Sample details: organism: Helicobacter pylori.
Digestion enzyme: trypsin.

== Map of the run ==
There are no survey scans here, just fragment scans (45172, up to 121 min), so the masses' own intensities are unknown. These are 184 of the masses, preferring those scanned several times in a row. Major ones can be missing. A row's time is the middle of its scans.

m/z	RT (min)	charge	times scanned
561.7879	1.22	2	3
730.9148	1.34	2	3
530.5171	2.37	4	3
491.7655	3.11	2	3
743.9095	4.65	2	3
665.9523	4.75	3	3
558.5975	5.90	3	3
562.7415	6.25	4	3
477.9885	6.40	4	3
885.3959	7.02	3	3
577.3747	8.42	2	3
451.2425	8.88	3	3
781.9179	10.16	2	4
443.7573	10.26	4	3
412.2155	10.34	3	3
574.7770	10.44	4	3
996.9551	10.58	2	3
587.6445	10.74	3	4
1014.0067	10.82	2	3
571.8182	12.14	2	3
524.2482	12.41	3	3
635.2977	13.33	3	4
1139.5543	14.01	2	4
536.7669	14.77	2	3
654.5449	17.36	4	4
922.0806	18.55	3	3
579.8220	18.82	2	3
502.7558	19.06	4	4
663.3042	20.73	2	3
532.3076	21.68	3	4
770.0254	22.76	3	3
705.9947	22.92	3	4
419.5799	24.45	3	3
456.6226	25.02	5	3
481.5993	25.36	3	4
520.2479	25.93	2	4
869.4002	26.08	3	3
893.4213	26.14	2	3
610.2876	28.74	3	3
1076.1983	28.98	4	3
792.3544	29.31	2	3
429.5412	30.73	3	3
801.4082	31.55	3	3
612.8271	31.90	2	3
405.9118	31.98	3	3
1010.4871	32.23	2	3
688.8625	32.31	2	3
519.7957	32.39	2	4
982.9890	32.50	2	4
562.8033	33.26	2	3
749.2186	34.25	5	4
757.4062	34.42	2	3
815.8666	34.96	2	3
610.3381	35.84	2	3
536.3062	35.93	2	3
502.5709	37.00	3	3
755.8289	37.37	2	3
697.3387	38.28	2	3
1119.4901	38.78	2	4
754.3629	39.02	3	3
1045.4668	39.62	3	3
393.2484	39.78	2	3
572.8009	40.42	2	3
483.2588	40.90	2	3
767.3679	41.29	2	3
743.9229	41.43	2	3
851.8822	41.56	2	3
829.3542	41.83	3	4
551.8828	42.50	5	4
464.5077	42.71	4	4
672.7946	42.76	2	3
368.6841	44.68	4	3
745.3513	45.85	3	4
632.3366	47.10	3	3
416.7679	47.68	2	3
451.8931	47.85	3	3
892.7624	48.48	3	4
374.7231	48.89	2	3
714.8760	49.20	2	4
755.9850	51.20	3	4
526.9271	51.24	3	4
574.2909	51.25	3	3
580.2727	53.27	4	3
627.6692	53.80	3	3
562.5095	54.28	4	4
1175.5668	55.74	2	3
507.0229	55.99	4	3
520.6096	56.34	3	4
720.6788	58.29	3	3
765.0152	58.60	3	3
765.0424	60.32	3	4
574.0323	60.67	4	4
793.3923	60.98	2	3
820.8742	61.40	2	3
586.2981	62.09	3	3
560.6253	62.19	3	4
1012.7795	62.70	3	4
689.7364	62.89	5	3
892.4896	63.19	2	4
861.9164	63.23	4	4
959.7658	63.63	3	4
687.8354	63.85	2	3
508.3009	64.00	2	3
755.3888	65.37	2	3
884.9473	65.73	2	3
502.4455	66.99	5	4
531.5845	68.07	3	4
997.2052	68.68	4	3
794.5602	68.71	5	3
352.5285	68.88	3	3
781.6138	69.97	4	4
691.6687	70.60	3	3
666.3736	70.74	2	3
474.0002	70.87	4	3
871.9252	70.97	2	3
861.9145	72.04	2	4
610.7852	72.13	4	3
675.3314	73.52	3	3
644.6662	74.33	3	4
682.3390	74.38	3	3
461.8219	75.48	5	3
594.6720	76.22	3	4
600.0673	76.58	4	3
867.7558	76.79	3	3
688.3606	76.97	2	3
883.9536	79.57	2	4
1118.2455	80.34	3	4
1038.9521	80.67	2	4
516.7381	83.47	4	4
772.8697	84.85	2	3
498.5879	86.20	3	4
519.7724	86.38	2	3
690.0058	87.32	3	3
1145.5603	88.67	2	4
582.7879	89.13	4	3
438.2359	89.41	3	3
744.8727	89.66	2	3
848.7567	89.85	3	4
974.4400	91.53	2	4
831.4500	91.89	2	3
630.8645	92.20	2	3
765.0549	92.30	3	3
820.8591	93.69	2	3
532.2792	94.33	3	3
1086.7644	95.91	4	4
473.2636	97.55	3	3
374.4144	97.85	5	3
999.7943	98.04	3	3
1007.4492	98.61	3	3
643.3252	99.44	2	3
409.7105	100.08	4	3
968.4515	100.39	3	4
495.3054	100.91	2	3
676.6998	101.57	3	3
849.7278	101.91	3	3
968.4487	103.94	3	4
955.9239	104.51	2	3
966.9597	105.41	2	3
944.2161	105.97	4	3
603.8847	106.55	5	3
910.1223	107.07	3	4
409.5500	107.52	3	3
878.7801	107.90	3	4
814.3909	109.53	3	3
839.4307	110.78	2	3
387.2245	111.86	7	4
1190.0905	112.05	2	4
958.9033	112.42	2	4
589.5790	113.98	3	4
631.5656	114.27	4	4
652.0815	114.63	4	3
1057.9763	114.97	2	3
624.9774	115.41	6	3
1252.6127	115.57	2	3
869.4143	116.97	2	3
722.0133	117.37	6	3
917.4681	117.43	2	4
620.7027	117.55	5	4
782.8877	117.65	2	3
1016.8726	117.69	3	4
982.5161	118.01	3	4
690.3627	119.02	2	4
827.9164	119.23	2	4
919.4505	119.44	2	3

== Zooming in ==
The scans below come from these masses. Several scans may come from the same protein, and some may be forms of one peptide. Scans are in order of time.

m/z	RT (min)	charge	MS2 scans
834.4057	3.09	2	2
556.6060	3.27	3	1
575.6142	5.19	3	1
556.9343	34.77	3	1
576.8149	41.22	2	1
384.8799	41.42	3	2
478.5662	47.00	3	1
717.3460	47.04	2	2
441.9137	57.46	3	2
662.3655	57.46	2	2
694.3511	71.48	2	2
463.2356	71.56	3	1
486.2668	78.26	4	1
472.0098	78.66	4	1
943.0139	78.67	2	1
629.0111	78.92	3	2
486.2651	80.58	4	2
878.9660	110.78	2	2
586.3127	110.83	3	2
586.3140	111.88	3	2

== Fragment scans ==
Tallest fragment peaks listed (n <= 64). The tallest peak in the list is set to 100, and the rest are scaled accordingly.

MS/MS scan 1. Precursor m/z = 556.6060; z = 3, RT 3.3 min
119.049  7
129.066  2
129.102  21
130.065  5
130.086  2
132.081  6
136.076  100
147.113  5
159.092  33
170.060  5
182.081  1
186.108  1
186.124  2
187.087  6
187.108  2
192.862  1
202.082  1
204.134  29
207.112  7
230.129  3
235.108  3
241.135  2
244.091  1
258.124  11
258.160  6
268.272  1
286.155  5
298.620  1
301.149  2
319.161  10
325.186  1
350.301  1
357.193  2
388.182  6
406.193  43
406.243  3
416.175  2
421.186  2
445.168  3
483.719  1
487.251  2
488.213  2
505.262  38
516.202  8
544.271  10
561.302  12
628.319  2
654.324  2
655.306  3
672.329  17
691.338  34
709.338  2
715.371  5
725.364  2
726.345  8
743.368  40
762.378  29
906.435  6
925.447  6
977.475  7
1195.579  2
Marked peaks:
m/z 147.113: y1
m/z 204.134: y2
m/z 319.161: y3
m/z 406.193: y4
m/z 505.262: y5
m/z 691.338: y6
m/z 762.378: y7
m/z 925.447: y8
m/z 544.271: b5
m/z 672.329: b6
m/z 743.368: b7
m/z 906.435: b8
m/z 977.475: b9
m/z 129.102: y1-H2O
m/z 130.086: y1-NH3
m/z 186.124: y2-H2O
m/z 187.108: y2-NH3
m/z 301.149: y3-H2O
m/z 388.182: y4-H2O
m/z 487.251: y5-H2O
m/z 325.186: b3-NH3
m/z 654.324: b6-H2O
m/z 655.306: b6-NH3
m/z 725.364: b7-H2O
m/z 726.345: b7-NH3
m/z 715.371: a7
m/z 202.082: internal NS
m/z 207.112: internal AY-CO
m/z 230.129: internal AW-CO
m/z 235.108: internal AY
m/z 244.091: internal DQ
m/z 258.124: internal AW
m/z 258.160: internal WV-CO
m/z 286.155: internal WV
m/z 357.193: internal AWV
m/z 416.175: internal VNSD
m/z 421.186: internal YAW
m/z 445.168: internal NSDQ
m/z 488.213: internal WVSD
m/z 136.076: immonium Y
m/z 159.092: immonium W
Call: KVNSDQAYAWVSDGK [0.99]

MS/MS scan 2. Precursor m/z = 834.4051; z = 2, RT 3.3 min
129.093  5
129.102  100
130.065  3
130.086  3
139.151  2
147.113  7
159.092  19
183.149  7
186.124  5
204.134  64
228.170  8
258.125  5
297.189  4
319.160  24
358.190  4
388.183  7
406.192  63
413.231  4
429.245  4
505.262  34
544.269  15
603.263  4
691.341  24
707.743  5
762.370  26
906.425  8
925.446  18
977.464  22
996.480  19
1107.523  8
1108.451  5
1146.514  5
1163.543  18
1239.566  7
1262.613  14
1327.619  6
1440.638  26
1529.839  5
Same neutral mass as scan 1, at another charge and at about the same time. The peaks in common include that scan's y1, y2, y3, y4, y5, y6, y7 and y8.
Marked peaks:
m/z 147.113: y1
m/z 204.134: y2
m/z 319.160: y3
m/z 406.192: y4
m/z 505.262: y5
m/z 691.341: y6
m/z 762.370: y7
m/z 925.446: y8
m/z 996.480: y9
m/z 1239.566: y11
m/z 1440.638: y13
m/z 228.170: b2
m/z 429.245: b4
m/z 544.269: b5
m/z 906.425: b8
m/z 977.464: b9
m/z 1163.543: b10
m/z 1262.613: b11
m/z 129.102: y1-H2O
m/z 130.086: y1-NH3
m/z 186.124: y2-H2O
m/z 388.183: y4-H2O
m/z 1107.523: y10-NH3
m/z 1146.514: b10-NH3
m/z 258.125: internal AW
m/z 159.092: immonium W
Call: KVNSDQAYAWVSDGK [0.99]

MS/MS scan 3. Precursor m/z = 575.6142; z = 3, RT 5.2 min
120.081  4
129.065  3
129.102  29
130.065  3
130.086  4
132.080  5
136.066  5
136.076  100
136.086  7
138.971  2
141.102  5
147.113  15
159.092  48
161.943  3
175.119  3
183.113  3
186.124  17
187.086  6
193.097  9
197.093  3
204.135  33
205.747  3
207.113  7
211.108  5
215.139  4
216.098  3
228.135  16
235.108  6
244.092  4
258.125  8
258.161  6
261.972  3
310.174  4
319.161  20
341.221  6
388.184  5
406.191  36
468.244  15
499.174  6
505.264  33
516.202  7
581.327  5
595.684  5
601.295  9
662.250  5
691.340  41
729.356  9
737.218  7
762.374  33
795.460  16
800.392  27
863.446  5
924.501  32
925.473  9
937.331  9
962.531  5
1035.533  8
Marked peaks:
m/z 147.113: y1
m/z 204.135: y2
m/z 319.161: y3
m/z 406.191: y4
m/z 505.264: y5
m/z 691.340: y6
m/z 762.374: y7
m/z 186.124: b1
m/z 601.295: b5
m/z 729.356: b6
m/z 800.392: b7
m/z 129.102: y1-H2O
m/z 130.086: y1-NH3
m/z 388.184: y4-H2O
m/z 207.113: internal AY-CO
m/z 216.098: internal DQ-CO
m/z 235.108: internal AY
m/z 244.092: internal DQ
m/z 258.125: internal AW
m/z 136.076: immonium Y
m/z 159.092: immonium W
Call: (cam)-KVNSDQAYAWVSDGK [0.50]; K(cam)VNSDQAYAWVSDGK [0.20]; KVNSD(cam)QAYAWVSDGK [0.15]
The doubt is over which residue is modified.

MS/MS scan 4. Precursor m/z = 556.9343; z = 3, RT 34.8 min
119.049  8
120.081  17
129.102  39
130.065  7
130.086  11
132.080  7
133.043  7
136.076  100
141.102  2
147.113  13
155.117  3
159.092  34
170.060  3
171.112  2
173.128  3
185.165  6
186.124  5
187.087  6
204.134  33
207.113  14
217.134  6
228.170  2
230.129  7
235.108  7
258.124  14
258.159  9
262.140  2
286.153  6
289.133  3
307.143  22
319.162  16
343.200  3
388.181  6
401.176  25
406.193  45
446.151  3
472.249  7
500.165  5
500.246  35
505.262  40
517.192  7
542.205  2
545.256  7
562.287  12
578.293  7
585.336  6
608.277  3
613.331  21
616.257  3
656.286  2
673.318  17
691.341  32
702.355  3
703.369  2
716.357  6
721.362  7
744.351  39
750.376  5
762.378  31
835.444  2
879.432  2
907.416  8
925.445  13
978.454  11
Compared with scan 1, this peptide measures about 0.98 Da heavier. The peaks in common include that scan's y1, y2, y3, y4, y5, y6, y7 and y8. Moved by the same mass: scan 1's b5 to 545.256, b6 to 673.318, b7 to 744.351, b8 to 907.416, b9 to 978.454.
Marked peaks:
m/z 147.113: y1
m/z 204.134: y2
m/z 319.162: y3
m/z 406.193: y4
m/z 505.262: y5
m/z 691.341: y6
m/z 762.378: y7
m/z 925.445: y8
m/z 228.170: b2
m/z 343.200: b3
m/z 545.256: b5
m/z 673.318: b6
m/z 744.351: b7
m/z 907.416: b8
m/z 978.454: b9
m/z 129.102: y1-H2O
m/z 130.086: y1-NH3
m/z 186.124: y2-H2O
m/z 388.181: y4-H2O
m/z 656.286: b6-NH3
m/z 716.357: a7
m/z 207.113: internal AY-CO
m/z 230.129: internal AW-CO
m/z 235.108: internal AY
m/z 258.124: internal AW
m/z 258.159: internal WV-CO
m/z 286.153: internal WV
m/z 446.151: internal N(deam)SDQ
m/z 136.076: immonium Y
m/z 159.092: immonium W
Call: KVN(deam)SDQAYAWVSDGK [0.98]

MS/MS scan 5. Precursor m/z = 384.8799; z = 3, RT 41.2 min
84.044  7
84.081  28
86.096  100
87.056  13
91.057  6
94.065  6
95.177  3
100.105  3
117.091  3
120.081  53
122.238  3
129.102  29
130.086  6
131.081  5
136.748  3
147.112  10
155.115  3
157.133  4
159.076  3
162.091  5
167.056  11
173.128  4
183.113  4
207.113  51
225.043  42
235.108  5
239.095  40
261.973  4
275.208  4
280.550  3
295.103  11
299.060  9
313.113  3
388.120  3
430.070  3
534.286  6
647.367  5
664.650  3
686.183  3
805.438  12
Marked peaks:
m/z 147.112: y1
m/z 275.208: y2
m/z 534.286: y5
m/z 647.367: y6
m/z 805.438: y8
m/z 235.108: b2
m/z 129.102: y1-H2O
m/z 130.086: y1-NH3
m/z 207.113: a2
m/z 131.081: internal SA-CO
m/z 159.076: internal SA
m/z 84.081: immonium K-NH3
m/z 86.096: immonium L/I
m/z 120.081: immonium F
Call: SFLSALSGDKK [0.99]

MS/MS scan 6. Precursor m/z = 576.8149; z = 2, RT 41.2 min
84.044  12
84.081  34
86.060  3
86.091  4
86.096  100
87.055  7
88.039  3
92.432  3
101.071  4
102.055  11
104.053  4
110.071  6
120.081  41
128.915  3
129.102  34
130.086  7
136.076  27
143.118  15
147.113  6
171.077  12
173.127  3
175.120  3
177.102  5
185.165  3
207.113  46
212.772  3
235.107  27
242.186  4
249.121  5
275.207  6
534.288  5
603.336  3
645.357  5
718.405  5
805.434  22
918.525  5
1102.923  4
The same neutral mass as scan 5, at another charge and at about the same time. Recurring here: scan 5's b2, y1, y2, y5 and y8.
Marked peaks:
m/z 147.113: y1
m/z 275.207: y2
m/z 534.288: y5
m/z 718.405: y7
m/z 805.434: y8
m/z 918.525: y9
m/z 235.107: b2
m/z 129.102: y1-H2O
m/z 130.086: y1-NH3
m/z 207.113: a2
m/z 84.081: immonium K-NH3
m/z 86.096: immonium L/I
m/z 88.039: immonium D
m/z 120.081: immonium F
Call: SFLSALSGDKK [0.99]

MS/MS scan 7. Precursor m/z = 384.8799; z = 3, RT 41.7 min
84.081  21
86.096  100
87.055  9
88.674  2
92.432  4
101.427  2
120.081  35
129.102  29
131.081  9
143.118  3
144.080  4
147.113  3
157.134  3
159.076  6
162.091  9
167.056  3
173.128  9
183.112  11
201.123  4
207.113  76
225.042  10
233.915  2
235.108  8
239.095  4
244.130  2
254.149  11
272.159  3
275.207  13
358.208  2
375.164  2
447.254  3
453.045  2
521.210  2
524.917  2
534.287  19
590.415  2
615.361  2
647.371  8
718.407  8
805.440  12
Same precursor as scan 5. Recurring here: scan 5's b2, y1, y2, y5, y6 and y8.
Marked peaks:
m/z 147.113: y1
m/z 275.207: y2
m/z 447.254: y4
m/z 534.287: y5
m/z 647.371: y6
m/z 718.407: y7
m/z 805.440: y8
m/z 235.108: b2
m/z 129.102: y1-H2O
m/z 207.113: a2
m/z 131.081: internal SA-CO
m/z 159.076: internal SA
m/z 173.128: internal LS-CO
m/z 183.112: internal LS-H2O
m/z 201.123: internal LS
m/z 244.130: internal DK
m/z 254.149: internal LSA-H2O
m/z 272.159: internal LSA
m/z 84.081: immonium K-NH3
m/z 86.096: immonium L/I
m/z 120.081: immonium F
Call: SFLSALSGDKK [0.99]

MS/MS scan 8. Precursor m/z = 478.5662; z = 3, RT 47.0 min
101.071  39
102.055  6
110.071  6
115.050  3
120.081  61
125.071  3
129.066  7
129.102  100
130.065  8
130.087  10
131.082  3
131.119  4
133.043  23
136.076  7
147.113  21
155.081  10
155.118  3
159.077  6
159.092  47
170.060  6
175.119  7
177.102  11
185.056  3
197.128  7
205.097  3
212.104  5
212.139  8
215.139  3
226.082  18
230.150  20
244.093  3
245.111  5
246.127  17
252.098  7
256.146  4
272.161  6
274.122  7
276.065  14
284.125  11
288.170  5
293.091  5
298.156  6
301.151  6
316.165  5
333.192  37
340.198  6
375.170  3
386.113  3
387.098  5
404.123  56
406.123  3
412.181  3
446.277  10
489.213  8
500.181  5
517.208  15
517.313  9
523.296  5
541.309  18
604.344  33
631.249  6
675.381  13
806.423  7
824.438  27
Marked peaks:
m/z 147.113: y1
m/z 333.192: y2
m/z 446.277: y3
m/z 517.313: y4
m/z 604.344: y5
m/z 675.381: y6
m/z 276.065: b2
m/z 404.123: b3
m/z 517.208: b4
m/z 631.249: b5
m/z 129.102: y1-H2O
m/z 130.087: y1-NH3
m/z 316.165: y2-NH3
m/z 386.113: b3-H2O
m/z 387.098: b3-NH3
m/z 500.181: b4-NH3
m/z 133.043: a1
m/z 489.213: a4
m/z 272.161: internal SAL
m/z 101.071: immonium Q
m/z 159.092: immonium W
Call: C(cam)DQINQASALWK [0.99]

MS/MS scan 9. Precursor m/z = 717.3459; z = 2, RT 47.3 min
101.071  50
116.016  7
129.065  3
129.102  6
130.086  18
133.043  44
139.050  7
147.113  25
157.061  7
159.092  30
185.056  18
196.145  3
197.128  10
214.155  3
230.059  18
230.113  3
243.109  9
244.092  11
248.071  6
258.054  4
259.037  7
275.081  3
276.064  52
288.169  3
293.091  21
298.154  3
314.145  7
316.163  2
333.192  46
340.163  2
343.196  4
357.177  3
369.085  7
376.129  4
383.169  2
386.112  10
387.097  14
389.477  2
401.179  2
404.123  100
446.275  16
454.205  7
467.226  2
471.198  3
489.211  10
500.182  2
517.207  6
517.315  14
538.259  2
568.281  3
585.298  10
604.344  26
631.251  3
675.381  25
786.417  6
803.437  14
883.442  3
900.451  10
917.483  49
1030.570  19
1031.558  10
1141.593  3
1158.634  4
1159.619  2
The same neutral mass as scan 8, in a different charge state and at about the same time. The peaks in common include scan 8's b4, b5, y1, y2, y3, y4, y5 and y6.
Marked peaks:
m/z 147.113: y1
m/z 333.192: y2
m/z 446.275: y3
m/z 517.315: y4
m/z 604.344: y5
m/z 675.381: y6
m/z 803.437: y7
m/z 917.483: y8
m/z 1030.570: y9
m/z 1158.634: y10
m/z 276.064: b2
m/z 404.123: b3
m/z 517.207: b4
m/z 631.251: b5
m/z 129.102: y1-H2O
m/z 130.086: y1-NH3
m/z 316.163: y2-NH3
m/z 786.417: y7-NH3
m/z 900.451: y8-NH3
m/z 1141.593: y10-NH3
m/z 258.054: b2-H2O
m/z 386.112: b3-H2O
m/z 387.097: b3-NH3
m/z 500.182: b4-NH3
m/z 133.043: a1
m/z 248.071: a2
m/z 376.129: a3
m/z 489.211: a4
m/z 230.113: internal ASA
m/z 243.109: internal NQ
m/z 244.092: internal DQ
m/z 314.145: internal NQA
m/z 343.196: internal ASAL
m/z 357.177: internal DQI
m/z 401.179: internal NQAS
m/z 101.071: immonium Q
m/z 159.092: immonium W
Call: C(cam)DQINQASALWK [0.99]

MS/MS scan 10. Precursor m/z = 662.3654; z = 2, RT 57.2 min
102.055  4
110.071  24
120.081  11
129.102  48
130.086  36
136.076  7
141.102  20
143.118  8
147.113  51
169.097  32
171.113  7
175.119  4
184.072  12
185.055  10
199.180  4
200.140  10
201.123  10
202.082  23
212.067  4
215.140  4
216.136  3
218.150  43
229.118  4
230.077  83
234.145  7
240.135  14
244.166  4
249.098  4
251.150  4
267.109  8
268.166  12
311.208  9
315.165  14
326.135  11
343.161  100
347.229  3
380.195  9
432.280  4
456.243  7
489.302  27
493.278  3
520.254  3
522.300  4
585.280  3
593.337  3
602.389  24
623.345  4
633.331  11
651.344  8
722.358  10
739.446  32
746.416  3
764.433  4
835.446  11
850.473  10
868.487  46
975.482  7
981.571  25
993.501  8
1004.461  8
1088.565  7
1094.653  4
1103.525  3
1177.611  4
Marked peaks:
m/z 147.113: y1
m/z 218.150: y2
m/z 432.280: y4
m/z 489.302: y5
m/z 602.389: y6
m/z 739.446: y7
m/z 868.487: y8
m/z 981.571: y9
m/z 1094.653: y10
m/z 230.077: b2
m/z 343.161: b3
m/z 456.243: b4
m/z 585.280: b5
m/z 722.358: b6
m/z 993.501: b9
m/z 1177.611: b11
m/z 129.102: y1-H2O
m/z 130.086: y1-NH3
m/z 200.140: y2-H2O
m/z 201.123: y2-NH3
m/z 850.473: y8-H2O
m/z 212.067: b2-H2O
m/z 326.135: b3-NH3
m/z 975.482: b9-H2O
m/z 1088.565: b10-H2O
m/z 202.082: a2
m/z 315.165: a3
m/z 143.118: internal LG-CO
m/z 171.113: internal LG
m/z 215.140: internal TI
m/z 229.118: internal DL
m/z 249.098: internal EH-H2O
m/z 251.150: internal HL
m/z 267.109: internal EH
m/z 380.195: internal IEH
m/z 493.278: internal LIEH
m/z 102.055: immonium E
m/z 110.071: immonium H
Call: NDLIEHLGTIAK [0.99]

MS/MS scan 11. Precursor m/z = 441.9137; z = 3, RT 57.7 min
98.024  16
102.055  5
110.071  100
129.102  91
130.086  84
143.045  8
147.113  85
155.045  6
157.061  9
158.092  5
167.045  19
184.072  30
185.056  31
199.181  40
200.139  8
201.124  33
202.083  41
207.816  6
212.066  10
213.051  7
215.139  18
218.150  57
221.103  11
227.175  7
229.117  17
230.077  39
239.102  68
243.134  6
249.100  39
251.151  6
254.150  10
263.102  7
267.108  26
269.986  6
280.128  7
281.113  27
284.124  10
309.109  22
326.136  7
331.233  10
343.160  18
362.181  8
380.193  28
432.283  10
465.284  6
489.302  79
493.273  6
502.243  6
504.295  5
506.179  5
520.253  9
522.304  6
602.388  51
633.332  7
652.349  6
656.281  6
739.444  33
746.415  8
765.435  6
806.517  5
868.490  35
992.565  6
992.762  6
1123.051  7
Same neutral mass as scan 10, at another charge. Shared peaks include scan 10's b3, y1, y2, y4, y5, y6, y7 and y8.
Marked peaks:
m/z 147.113: y1
m/z 218.150: y2
m/z 331.233: y3
m/z 432.283: y4
m/z 489.302: y5
m/z 602.388: y6
m/z 739.444: y7
m/z 868.490: y8
m/z 230.077: b2
m/z 343.160: b3
m/z 129.102: y1-H2O
m/z 130.086: y1-NH3
m/z 200.139: y2-H2O
m/z 201.124: y2-NH3
m/z 212.066: b2-H2O
m/z 213.051: b2-NH3
m/z 326.136: b3-NH3
m/z 202.083: a2
m/z 199.181: internal LI-CO
m/z 215.139: internal TI
m/z 227.175: internal LI
m/z 229.117: internal DL
m/z 243.134: internal IE
m/z 249.100: internal EH-H2O
m/z 251.151: internal HL
m/z 267.108: internal EH
m/z 362.181: internal IEH-H2O
m/z 380.193: internal IEH
m/z 493.273: internal LIEH
m/z 102.055: immonium E
m/z 110.071: immonium H
Call: NDLIEHLGTIAK [0.99]

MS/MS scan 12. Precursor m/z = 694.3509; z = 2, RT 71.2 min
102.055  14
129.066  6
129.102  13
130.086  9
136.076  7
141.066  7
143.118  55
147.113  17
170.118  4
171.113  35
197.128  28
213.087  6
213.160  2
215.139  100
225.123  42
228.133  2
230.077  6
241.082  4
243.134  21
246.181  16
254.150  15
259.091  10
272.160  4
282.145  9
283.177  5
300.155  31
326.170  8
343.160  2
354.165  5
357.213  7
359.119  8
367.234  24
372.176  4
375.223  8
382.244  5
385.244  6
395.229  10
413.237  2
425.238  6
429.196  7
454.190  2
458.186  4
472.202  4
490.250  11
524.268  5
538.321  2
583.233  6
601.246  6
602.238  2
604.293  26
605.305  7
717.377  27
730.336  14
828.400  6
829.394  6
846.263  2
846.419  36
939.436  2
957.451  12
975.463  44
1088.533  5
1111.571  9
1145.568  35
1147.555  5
Marked peaks:
m/z 147.113: y1
m/z 246.181: y2
m/z 375.223: y3
m/z 490.250: y4
m/z 604.293: y5
m/z 717.377: y6
m/z 846.419: y7
m/z 975.463: y8
m/z 1145.568: y10
m/z 243.134: b2
m/z 300.155: b3
m/z 413.237: b4
m/z 129.102: y1-H2O
m/z 130.086: y1-NH3
m/z 357.213: y3-H2O
m/z 829.394: y7-NH3
m/z 957.451: y8-H2O
m/z 225.123: b2-H2O
m/z 282.145: b3-H2O
m/z 395.229: b4-H2O
m/z 524.268: b5-H2O
m/z 102.055: a1
m/z 215.139: a2
m/z 272.160: a3
m/z 385.244: a4
m/z 143.118: internal LG-CO
m/z 171.113: internal LG
m/z 228.133: internal IN
m/z 230.077: internal ND
m/z 241.082: internal EE-H2O
m/z 259.091: internal EE
m/z 343.160: internal IND
m/z 354.165: internal LEE-H2O
m/z 359.119: internal NDE
m/z 372.176: internal LEE
m/z 429.196: internal GLEE
m/z 458.186: internal NDEV
m/z 472.202: internal EIND
Call: ELGLEEINDEVK [0.99]

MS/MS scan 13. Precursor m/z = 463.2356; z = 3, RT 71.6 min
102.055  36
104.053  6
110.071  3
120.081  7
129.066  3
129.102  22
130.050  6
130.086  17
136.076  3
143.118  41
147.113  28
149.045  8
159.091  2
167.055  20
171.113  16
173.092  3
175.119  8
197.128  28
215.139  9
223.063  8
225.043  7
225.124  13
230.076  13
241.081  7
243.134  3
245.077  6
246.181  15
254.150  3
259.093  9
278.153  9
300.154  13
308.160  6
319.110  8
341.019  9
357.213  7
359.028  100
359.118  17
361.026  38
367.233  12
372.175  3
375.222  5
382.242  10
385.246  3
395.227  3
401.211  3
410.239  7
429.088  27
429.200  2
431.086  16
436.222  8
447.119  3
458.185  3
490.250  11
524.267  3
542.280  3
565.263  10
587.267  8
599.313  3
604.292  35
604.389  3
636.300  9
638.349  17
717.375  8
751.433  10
The same neutral mass as scan 12, in a different charge state and at about the same time. Shared peaks include scan 12's b2, b3, y1, y2, y3, y4, y5 and y6.
Marked peaks:
m/z 147.113: y1
m/z 246.181: y2
m/z 375.222: y3
m/z 490.250: y4
m/z 604.292: y5
m/z 717.375: y6
m/z 243.134: b2
m/z 300.154: b3
m/z 542.280: b5
m/z 129.102: y1-H2O
m/z 130.086: y1-NH3
m/z 357.213: y3-H2O
m/z 587.267: y5-NH3
m/z 225.124: b2-H2O
m/z 395.227: b4-H2O
m/z 524.267: b5-H2O
m/z 102.055: a1
m/z 215.139: a2
m/z 359.118: internal NDE
m/z 372.175: internal LEE
m/z 429.200: internal GLEE
m/z 458.185: internal NDEV
Call: ELGLEEINDEVK [0.99]

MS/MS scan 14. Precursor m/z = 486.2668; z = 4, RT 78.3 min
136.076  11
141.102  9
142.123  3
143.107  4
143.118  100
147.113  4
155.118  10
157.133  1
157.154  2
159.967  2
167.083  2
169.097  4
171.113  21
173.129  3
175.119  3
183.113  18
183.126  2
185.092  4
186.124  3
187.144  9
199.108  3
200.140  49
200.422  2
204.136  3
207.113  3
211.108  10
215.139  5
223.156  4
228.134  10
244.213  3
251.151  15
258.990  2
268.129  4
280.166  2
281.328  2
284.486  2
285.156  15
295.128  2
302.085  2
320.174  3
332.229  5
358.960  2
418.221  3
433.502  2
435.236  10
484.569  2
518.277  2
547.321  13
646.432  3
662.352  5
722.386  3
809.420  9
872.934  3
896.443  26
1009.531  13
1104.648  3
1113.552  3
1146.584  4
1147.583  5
Marked peaks:
m/z 147.113: y1
m/z 332.229: y2
m/z 547.321: y4
m/z 183.113: y4^3
m/z 662.352: y5
m/z 809.420: y6
m/z 896.443: y7
m/z 1009.531: y8
m/z 1146.584: y9
m/z 722.386: y12^2
m/z 171.113: b2
m/z 285.156: b3
m/z 268.129: b3-NH3
m/z 143.118: a2
m/z 167.083: internal PS-H2O
m/z 185.092: internal PS
m/z 187.144: internal IT-CO
m/z 199.108: internal TP
m/z 200.140: internal LN-CO
m/z 215.139: internal IT
m/z 223.156: internal IH-CO
m/z 228.134: internal LN
m/z 251.151: internal IH
m/z 435.236: internal PSIH
m/z 1147.583: y9+i
Call: GLNITPSIHLSFDSQK(cam)K [0.65]; GLNITPSIHLSFDSQKK(cam) [0.10]
The doubt is over which residue is modified.

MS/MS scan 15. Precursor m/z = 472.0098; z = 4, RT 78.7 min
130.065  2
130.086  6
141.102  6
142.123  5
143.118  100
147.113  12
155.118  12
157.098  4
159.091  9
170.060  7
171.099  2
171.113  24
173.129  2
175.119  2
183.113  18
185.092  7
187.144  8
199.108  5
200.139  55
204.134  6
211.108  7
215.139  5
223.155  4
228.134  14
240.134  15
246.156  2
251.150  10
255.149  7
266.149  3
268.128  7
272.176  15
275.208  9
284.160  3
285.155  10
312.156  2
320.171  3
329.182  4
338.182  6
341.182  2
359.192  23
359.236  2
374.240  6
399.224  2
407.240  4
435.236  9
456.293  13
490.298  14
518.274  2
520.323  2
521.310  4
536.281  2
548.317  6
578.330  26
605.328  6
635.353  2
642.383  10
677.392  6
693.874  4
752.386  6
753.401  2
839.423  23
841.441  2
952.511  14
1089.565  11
Marked peaks:
m/z 147.113: y1
m/z 275.208: y2
m/z 490.298: y4
m/z 605.328: y5
m/z 839.423: y7
m/z 952.511: y8
m/z 1089.565: y9
m/z 693.874: y12^2
m/z 171.113: b2
m/z 285.155: b3
m/z 130.086: y1-NH3
m/z 536.281: y9-H2O^2
m/z 268.128: b3-NH3
m/z 578.330: b6-H2O
m/z 143.118: a2
m/z 157.098: internal PS-CO
m/z 185.092: internal PS
m/z 187.144: internal IT-CO
m/z 199.108: internal TP
m/z 200.139: internal LN-CO
m/z 215.139: internal IT
m/z 223.155: internal IH-CO
m/z 228.134: internal LN
m/z 251.150: internal IH
m/z 320.171: internal SIH-H2O
m/z 329.182: internal NIT
m/z 338.182: internal SIH
m/z 399.224: internal ITPS
m/z 435.236: internal PSIH
m/z 548.317: internal PSIHL
m/z 635.353: internal PSIHLS
Call: GLNITPSIHLSFDSQKK [0.99]

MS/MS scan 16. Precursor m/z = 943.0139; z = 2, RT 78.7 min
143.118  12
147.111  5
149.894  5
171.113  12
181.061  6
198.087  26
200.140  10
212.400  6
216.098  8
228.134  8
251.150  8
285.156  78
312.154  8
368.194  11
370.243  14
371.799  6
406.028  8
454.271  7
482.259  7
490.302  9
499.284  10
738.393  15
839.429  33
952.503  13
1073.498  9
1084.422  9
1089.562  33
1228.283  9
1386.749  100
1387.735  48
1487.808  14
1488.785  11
The same neutral mass as scan 15, at another charge and at about the same time. The peaks in common include scan 15's b2, b3, y1, y4, y7, y8 and y9.
Marked peaks:
m/z 147.111: y1
m/z 490.302: y4
m/z 839.429: y7
m/z 952.503: y8
m/z 1089.562: y9
m/z 1386.749: y12
m/z 1487.808: y13
m/z 171.113: b2
m/z 285.156: b3
m/z 499.284: b5
m/z 482.259: b5-NH3
m/z 143.118: a2
m/z 198.087: internal SQ-H2O
m/z 200.140: internal LN-CO
m/z 216.098: internal SQ
m/z 228.134: internal LN
m/z 251.150: internal IH
Call: GLNITPSIHLSFDSQKK [0.99]

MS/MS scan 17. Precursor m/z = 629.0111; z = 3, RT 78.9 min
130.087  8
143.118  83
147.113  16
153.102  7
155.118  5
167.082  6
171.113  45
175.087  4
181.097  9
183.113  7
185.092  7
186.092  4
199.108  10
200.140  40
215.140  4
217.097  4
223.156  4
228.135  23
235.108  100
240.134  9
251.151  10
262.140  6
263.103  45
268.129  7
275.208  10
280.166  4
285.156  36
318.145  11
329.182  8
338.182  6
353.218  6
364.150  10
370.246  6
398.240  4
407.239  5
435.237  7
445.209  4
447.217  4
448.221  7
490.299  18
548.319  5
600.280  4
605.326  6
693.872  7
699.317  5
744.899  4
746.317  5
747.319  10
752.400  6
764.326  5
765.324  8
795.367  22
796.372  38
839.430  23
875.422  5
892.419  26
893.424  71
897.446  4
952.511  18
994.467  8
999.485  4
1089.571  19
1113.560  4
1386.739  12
The same neutral mass as scan 15, in a different charge state and at about the same time. Shared peaks include scan 15's y1, y2, y4, y5, y7, y8, y9 and y12^2.
Marked peaks:
m/z 147.113: y1
m/z 275.208: y2
m/z 490.299: y4
m/z 605.326: y5
m/z 752.400: y6
m/z 839.430: y7
m/z 952.511: y8
m/z 1089.571: y9
m/z 1386.739: y12
m/z 693.872: y12^2
m/z 171.113: b2
m/z 285.156: b3
m/z 398.240: b4
m/z 130.087: y1-NH3
m/z 153.102: b2-H2O
m/z 268.129: b3-NH3
m/z 143.118: a2
m/z 370.246: a4
m/z 329.182: internal NIT
m/z 338.182: internal SIH
m/z 435.237: internal PSIH
m/z 548.319: internal PSIHL
Call: GLNITPSIHLSFDSQKK [0.99]

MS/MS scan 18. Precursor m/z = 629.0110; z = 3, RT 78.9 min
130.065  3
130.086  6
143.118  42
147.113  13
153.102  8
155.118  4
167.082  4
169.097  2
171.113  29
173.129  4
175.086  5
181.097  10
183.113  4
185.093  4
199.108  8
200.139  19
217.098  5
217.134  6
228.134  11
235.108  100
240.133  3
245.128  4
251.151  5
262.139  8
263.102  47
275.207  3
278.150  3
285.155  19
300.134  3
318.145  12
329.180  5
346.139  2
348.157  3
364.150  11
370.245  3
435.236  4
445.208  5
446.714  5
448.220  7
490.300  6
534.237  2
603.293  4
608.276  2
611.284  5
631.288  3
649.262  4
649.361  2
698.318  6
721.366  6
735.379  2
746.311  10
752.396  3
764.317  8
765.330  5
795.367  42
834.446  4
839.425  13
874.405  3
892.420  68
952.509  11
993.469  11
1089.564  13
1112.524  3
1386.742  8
Same precursor as scan 17 and at about the same time. Shared peaks include scan 17's y1, y2, y4, y6, y7, y8, y9 and y12.
Marked peaks:
m/z 147.113: y1
m/z 275.207: y2
m/z 490.300: y4
m/z 752.396: y6
m/z 839.425: y7
m/z 952.509: y8
m/z 1089.564: y9
m/z 1386.742: y12
m/z 171.113: b2
m/z 285.155: b3
m/z 130.086: y1-NH3
m/z 153.102: b2-H2O
m/z 143.118: a2
m/z 329.180: internal NIT
m/z 435.236: internal PSIH
Call: GLNITPSIHLSFDSQKK [0.99]

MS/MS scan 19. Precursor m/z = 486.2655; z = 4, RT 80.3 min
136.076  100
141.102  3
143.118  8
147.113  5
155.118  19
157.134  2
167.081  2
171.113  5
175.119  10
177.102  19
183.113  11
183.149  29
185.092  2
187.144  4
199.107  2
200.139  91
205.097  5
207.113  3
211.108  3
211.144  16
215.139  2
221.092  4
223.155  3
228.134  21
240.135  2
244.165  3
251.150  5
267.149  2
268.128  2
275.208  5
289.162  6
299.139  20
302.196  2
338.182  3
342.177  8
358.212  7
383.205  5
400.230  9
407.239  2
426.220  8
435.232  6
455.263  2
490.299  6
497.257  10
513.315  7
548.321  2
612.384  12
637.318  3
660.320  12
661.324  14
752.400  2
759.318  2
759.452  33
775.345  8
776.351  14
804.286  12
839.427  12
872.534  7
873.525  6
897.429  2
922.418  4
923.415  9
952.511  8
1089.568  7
Against scan 16, this peptide measures about 57.02 Da heavier. Shared peaks include scan 16's y1, y4, y7, y8 and y9. Moved by the same mass: scan 16's b2 to 228.134, b3 to 342.177.
Marked peaks:
m/z 147.113: y1
m/z 275.208: y2
m/z 490.299: y4
m/z 752.400: y6
m/z 839.427: y7
m/z 952.511: y8
m/z 1089.568: y9
m/z 228.134: b2
m/z 342.177: b3
m/z 455.263: b4
m/z 200.139: a2
m/z 338.182: internal SIH
m/z 435.232: internal PSIH
m/z 548.321: internal PSIHL
Call: (cam)-GLNITPSIHLSFDSQKK [0.70]

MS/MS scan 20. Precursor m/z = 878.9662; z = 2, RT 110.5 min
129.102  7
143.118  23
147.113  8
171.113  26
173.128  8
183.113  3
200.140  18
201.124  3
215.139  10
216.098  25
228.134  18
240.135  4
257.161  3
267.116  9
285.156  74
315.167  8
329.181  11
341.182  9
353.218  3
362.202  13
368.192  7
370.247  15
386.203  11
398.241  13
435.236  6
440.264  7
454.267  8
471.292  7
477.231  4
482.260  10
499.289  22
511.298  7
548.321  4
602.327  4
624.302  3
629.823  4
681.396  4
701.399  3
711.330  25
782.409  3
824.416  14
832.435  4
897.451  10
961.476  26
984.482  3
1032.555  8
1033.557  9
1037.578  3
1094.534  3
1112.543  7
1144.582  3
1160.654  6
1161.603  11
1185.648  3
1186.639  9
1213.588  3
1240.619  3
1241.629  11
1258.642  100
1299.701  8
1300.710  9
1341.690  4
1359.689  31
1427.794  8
Relative to scan 15, this peptide measures about 128.09 Da lighter. Shared peaks include scan 15's b2, b3 and y1. Shifted by that mass: scan 15's y4 to 362.202 (y3 here), y5 to 477.231 (y4 here), y7 to 711.330 (y6 here), y8 to 824.416 (y7 here), y9 to 961.476 (y8 here).
Marked peaks:
m/z 147.113: y1
m/z 362.202: y3
m/z 477.231: y4
m/z 624.302: y5
m/z 711.330: y6
m/z 824.416: y7
m/z 961.476: y8
m/z 1161.603: y10
m/z 1258.642: y11
m/z 629.823: y11^2
m/z 1359.689: y12
m/z 171.113: b2
m/z 285.156: b3
m/z 398.241: b4
m/z 499.289: b5
m/z 129.102: y1-H2O
m/z 1240.619: y11-H2O
m/z 1241.629: y11-NH3
m/z 1341.690: y12-H2O
m/z 482.260: b5-NH3
m/z 143.118: a2
m/z 257.161: a3
m/z 370.247: a4
m/z 471.292: a5
m/z 173.128: internal SI-CO
m/z 183.113: internal SI-H2O
m/z 200.140: internal LN-CO
m/z 201.124: internal SI
m/z 215.139: internal IT
m/z 216.098: internal SQ
m/z 228.134: internal LN
m/z 329.181: internal NIT
m/z 435.236: internal PSIH
m/z 548.321: internal PSIHL
Call: GLNITPSIHLSFDSQK [0.99]
Probable second peptide in the scan: KSQVFSTAEDNQPAVSIMVLQGER [z=3] - y5 602.327, y6 701.399, y7 832.435, y9 1032.555, y12 1299.701

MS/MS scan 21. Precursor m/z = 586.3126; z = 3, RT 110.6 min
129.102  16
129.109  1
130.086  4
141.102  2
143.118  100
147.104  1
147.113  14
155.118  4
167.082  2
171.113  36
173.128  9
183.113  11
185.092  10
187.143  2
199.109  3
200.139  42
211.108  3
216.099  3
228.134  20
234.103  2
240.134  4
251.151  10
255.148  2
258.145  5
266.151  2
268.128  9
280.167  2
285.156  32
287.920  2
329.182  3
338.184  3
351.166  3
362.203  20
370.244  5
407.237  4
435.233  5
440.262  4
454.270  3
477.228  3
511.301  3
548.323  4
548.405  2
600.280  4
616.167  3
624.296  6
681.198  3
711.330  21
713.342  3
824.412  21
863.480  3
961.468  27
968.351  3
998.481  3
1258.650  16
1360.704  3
Same neutral mass as scan 20, at another charge and at about the same time. Shared peaks include that scan's y1, y3, y4, y5, y6, y7, y8 and y11.
Marked peaks:
m/z 147.113: y1
m/z 362.203: y3
m/z 477.228: y4
m/z 624.296: y5
m/z 711.330: y6
m/z 824.412: y7
m/z 961.468: y8
m/z 1258.650: y11
m/z 171.113: b2
m/z 285.156: b3
m/z 129.102: y1-H2O
m/z 130.086: y1-NH3
m/z 258.145: y2-NH3
m/z 268.128: b3-NH3
m/z 143.118: a2
m/z 167.082: internal PS-H2O
m/z 185.092: internal PS
m/z 199.109: internal TP
m/z 200.139: internal LN-CO
m/z 216.099: internal SQ
m/z 228.134: internal LN
m/z 251.151: internal IH
m/z 329.182: internal NIT
m/z 338.184: internal SIH
m/z 435.233: internal PSIH
Call: GLNITPSIHLSFDSQK [0.99]

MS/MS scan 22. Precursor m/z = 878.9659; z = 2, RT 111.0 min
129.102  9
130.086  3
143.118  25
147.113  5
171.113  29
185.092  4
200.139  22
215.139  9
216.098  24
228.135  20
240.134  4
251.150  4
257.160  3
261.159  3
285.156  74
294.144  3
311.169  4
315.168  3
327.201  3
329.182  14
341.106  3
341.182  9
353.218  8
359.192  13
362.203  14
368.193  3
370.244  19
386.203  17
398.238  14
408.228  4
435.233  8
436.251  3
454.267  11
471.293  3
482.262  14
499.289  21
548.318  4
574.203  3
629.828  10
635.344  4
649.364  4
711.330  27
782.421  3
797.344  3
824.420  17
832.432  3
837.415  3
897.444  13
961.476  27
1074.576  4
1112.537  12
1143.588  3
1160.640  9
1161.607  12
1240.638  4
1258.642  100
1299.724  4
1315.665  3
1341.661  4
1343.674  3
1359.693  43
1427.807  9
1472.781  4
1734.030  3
The same precursor as scan 20. Recurring here: that scan's y3, y6, y7, y8, y10, y11, y11^2 and y12.
Marked peaks:
m/z 147.113: y1
m/z 362.203: y3
m/z 711.330: y6
m/z 824.420: y7
m/z 961.476: y8
m/z 1074.576: y9
m/z 1161.607: y10
m/z 1258.642: y11
m/z 629.828: y11^2
m/z 1359.693: y12
m/z 1472.781: y13
m/z 171.113: b2
m/z 285.156: b3
m/z 398.238: b4
m/z 499.289: b5
m/z 129.102: y1-H2O
m/z 130.086: y1-NH3
m/z 1143.588: y10-H2O
m/z 1240.638: y11-H2O
m/z 482.262: b5-NH3
m/z 143.118: a2
m/z 257.160: a3
m/z 370.244: a4
m/z 471.293: a5
m/z 185.092: internal PS
m/z 200.139: internal LN-CO
m/z 215.139: internal IT
m/z 216.098: internal SQ
m/z 228.135: internal LN
m/z 251.150: internal IH
m/z 311.169: internal NIT-H2O
m/z 329.182: internal NIT
m/z 435.233: internal PSIH
m/z 548.318: internal PSIHL
Call: GLNITPSIHLSFDSQK [0.99]

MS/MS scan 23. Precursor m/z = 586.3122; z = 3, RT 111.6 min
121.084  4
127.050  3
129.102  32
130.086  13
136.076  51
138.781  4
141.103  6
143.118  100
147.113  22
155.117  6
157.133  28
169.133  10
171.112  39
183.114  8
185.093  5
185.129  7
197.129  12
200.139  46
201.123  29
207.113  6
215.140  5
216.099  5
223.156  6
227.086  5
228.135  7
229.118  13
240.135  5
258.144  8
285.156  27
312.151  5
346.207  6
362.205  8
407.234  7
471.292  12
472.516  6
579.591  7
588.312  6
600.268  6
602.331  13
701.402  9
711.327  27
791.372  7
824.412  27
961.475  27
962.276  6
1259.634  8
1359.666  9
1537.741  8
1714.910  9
The same precursor as scan 21. Recurring here: scan 21's b2, b3, y1, y3, y6, y7 and y8.
Marked peaks:
m/z 147.113: y1
m/z 362.205: y3
m/z 711.327: y6
m/z 824.412: y7
m/z 961.475: y8
m/z 171.112: b2
m/z 285.156: b3
m/z 129.102: y1-H2O
m/z 130.086: y1-NH3
m/z 258.144: y2-NH3
m/z 143.118: a2
m/z 183.114: internal SI-H2O
m/z 185.093: internal PS
m/z 197.129: internal IT-H2O
m/z 200.139: internal LN-CO
m/z 201.123: internal SI
m/z 215.140: internal IT
m/z 216.099: internal SQ
m/z 228.135: internal LN
Call: GLNITPSIHLSFDSQK [0.99]

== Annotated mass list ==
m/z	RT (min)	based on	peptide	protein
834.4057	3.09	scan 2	KVNSDQAYAWVSDGK	htpG
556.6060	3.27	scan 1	KVNSDQAYAWVSDGK	htpG
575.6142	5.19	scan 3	(cam)-KVNSDQAYAWVSDGK (only a guess)	htpG, if the peptide is right
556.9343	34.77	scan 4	KVN(deam)SDQAYAWVSDGK	htpG
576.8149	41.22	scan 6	SFLSALSGDKK	a variant or close relative of htpG
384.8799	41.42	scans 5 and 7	SFLSALSGDKK	a variant or close relative of htpG
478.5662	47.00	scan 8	C(cam)DQINQASALWK	a variant or close relative of htpG
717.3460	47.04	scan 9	C(cam)DQINQASALWK	a variant or close relative of htpG
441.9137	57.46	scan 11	NDLIEHLGTIAK	htpG
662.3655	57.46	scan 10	NDLIEHLGTIAK	htpG
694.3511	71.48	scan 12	ELGLEEINDEVK	a variant or close relative of htpG
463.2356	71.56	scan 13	ELGLEEINDEVK	a variant or close relative of htpG
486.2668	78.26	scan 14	GLNITPSIHLSFDSQK(cam)K (uncertain)	a variant or close relative of htpG, if the peptide is right
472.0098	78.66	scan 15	GLNITPSIHLSFDSQKK	a variant or close relative of htpG
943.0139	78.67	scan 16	GLNITPSIHLSFDSQKK	a variant or close relative of htpG
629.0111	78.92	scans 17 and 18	GLNITPSIHLSFDSQKK	a variant or close relative of htpG
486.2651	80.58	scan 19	(cam)-GLNITPSIHLSFDSQKK (uncertain)	a variant or close relative of htpG, if the peptide is right
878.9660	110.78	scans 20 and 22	GLNITPSIHLSFDSQK	a variant or close relative of htpG
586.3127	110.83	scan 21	GLNITPSIHLSFDSQK	a variant or close relative of htpG
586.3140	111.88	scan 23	GLNITPSIHLSFDSQK	a variant or close relative of htpG

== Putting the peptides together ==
- Scans 1, 2, 4, 5, 6, 7, 8, 9, 10, 11, 12, 13, 15, 16, 17, 18, 20, 21, 22 and 23: 7 peptides of Chaperone protein HtpG (htpG, P56116) or of its close relatives. Scans 3, 14 and 19 may belong here too.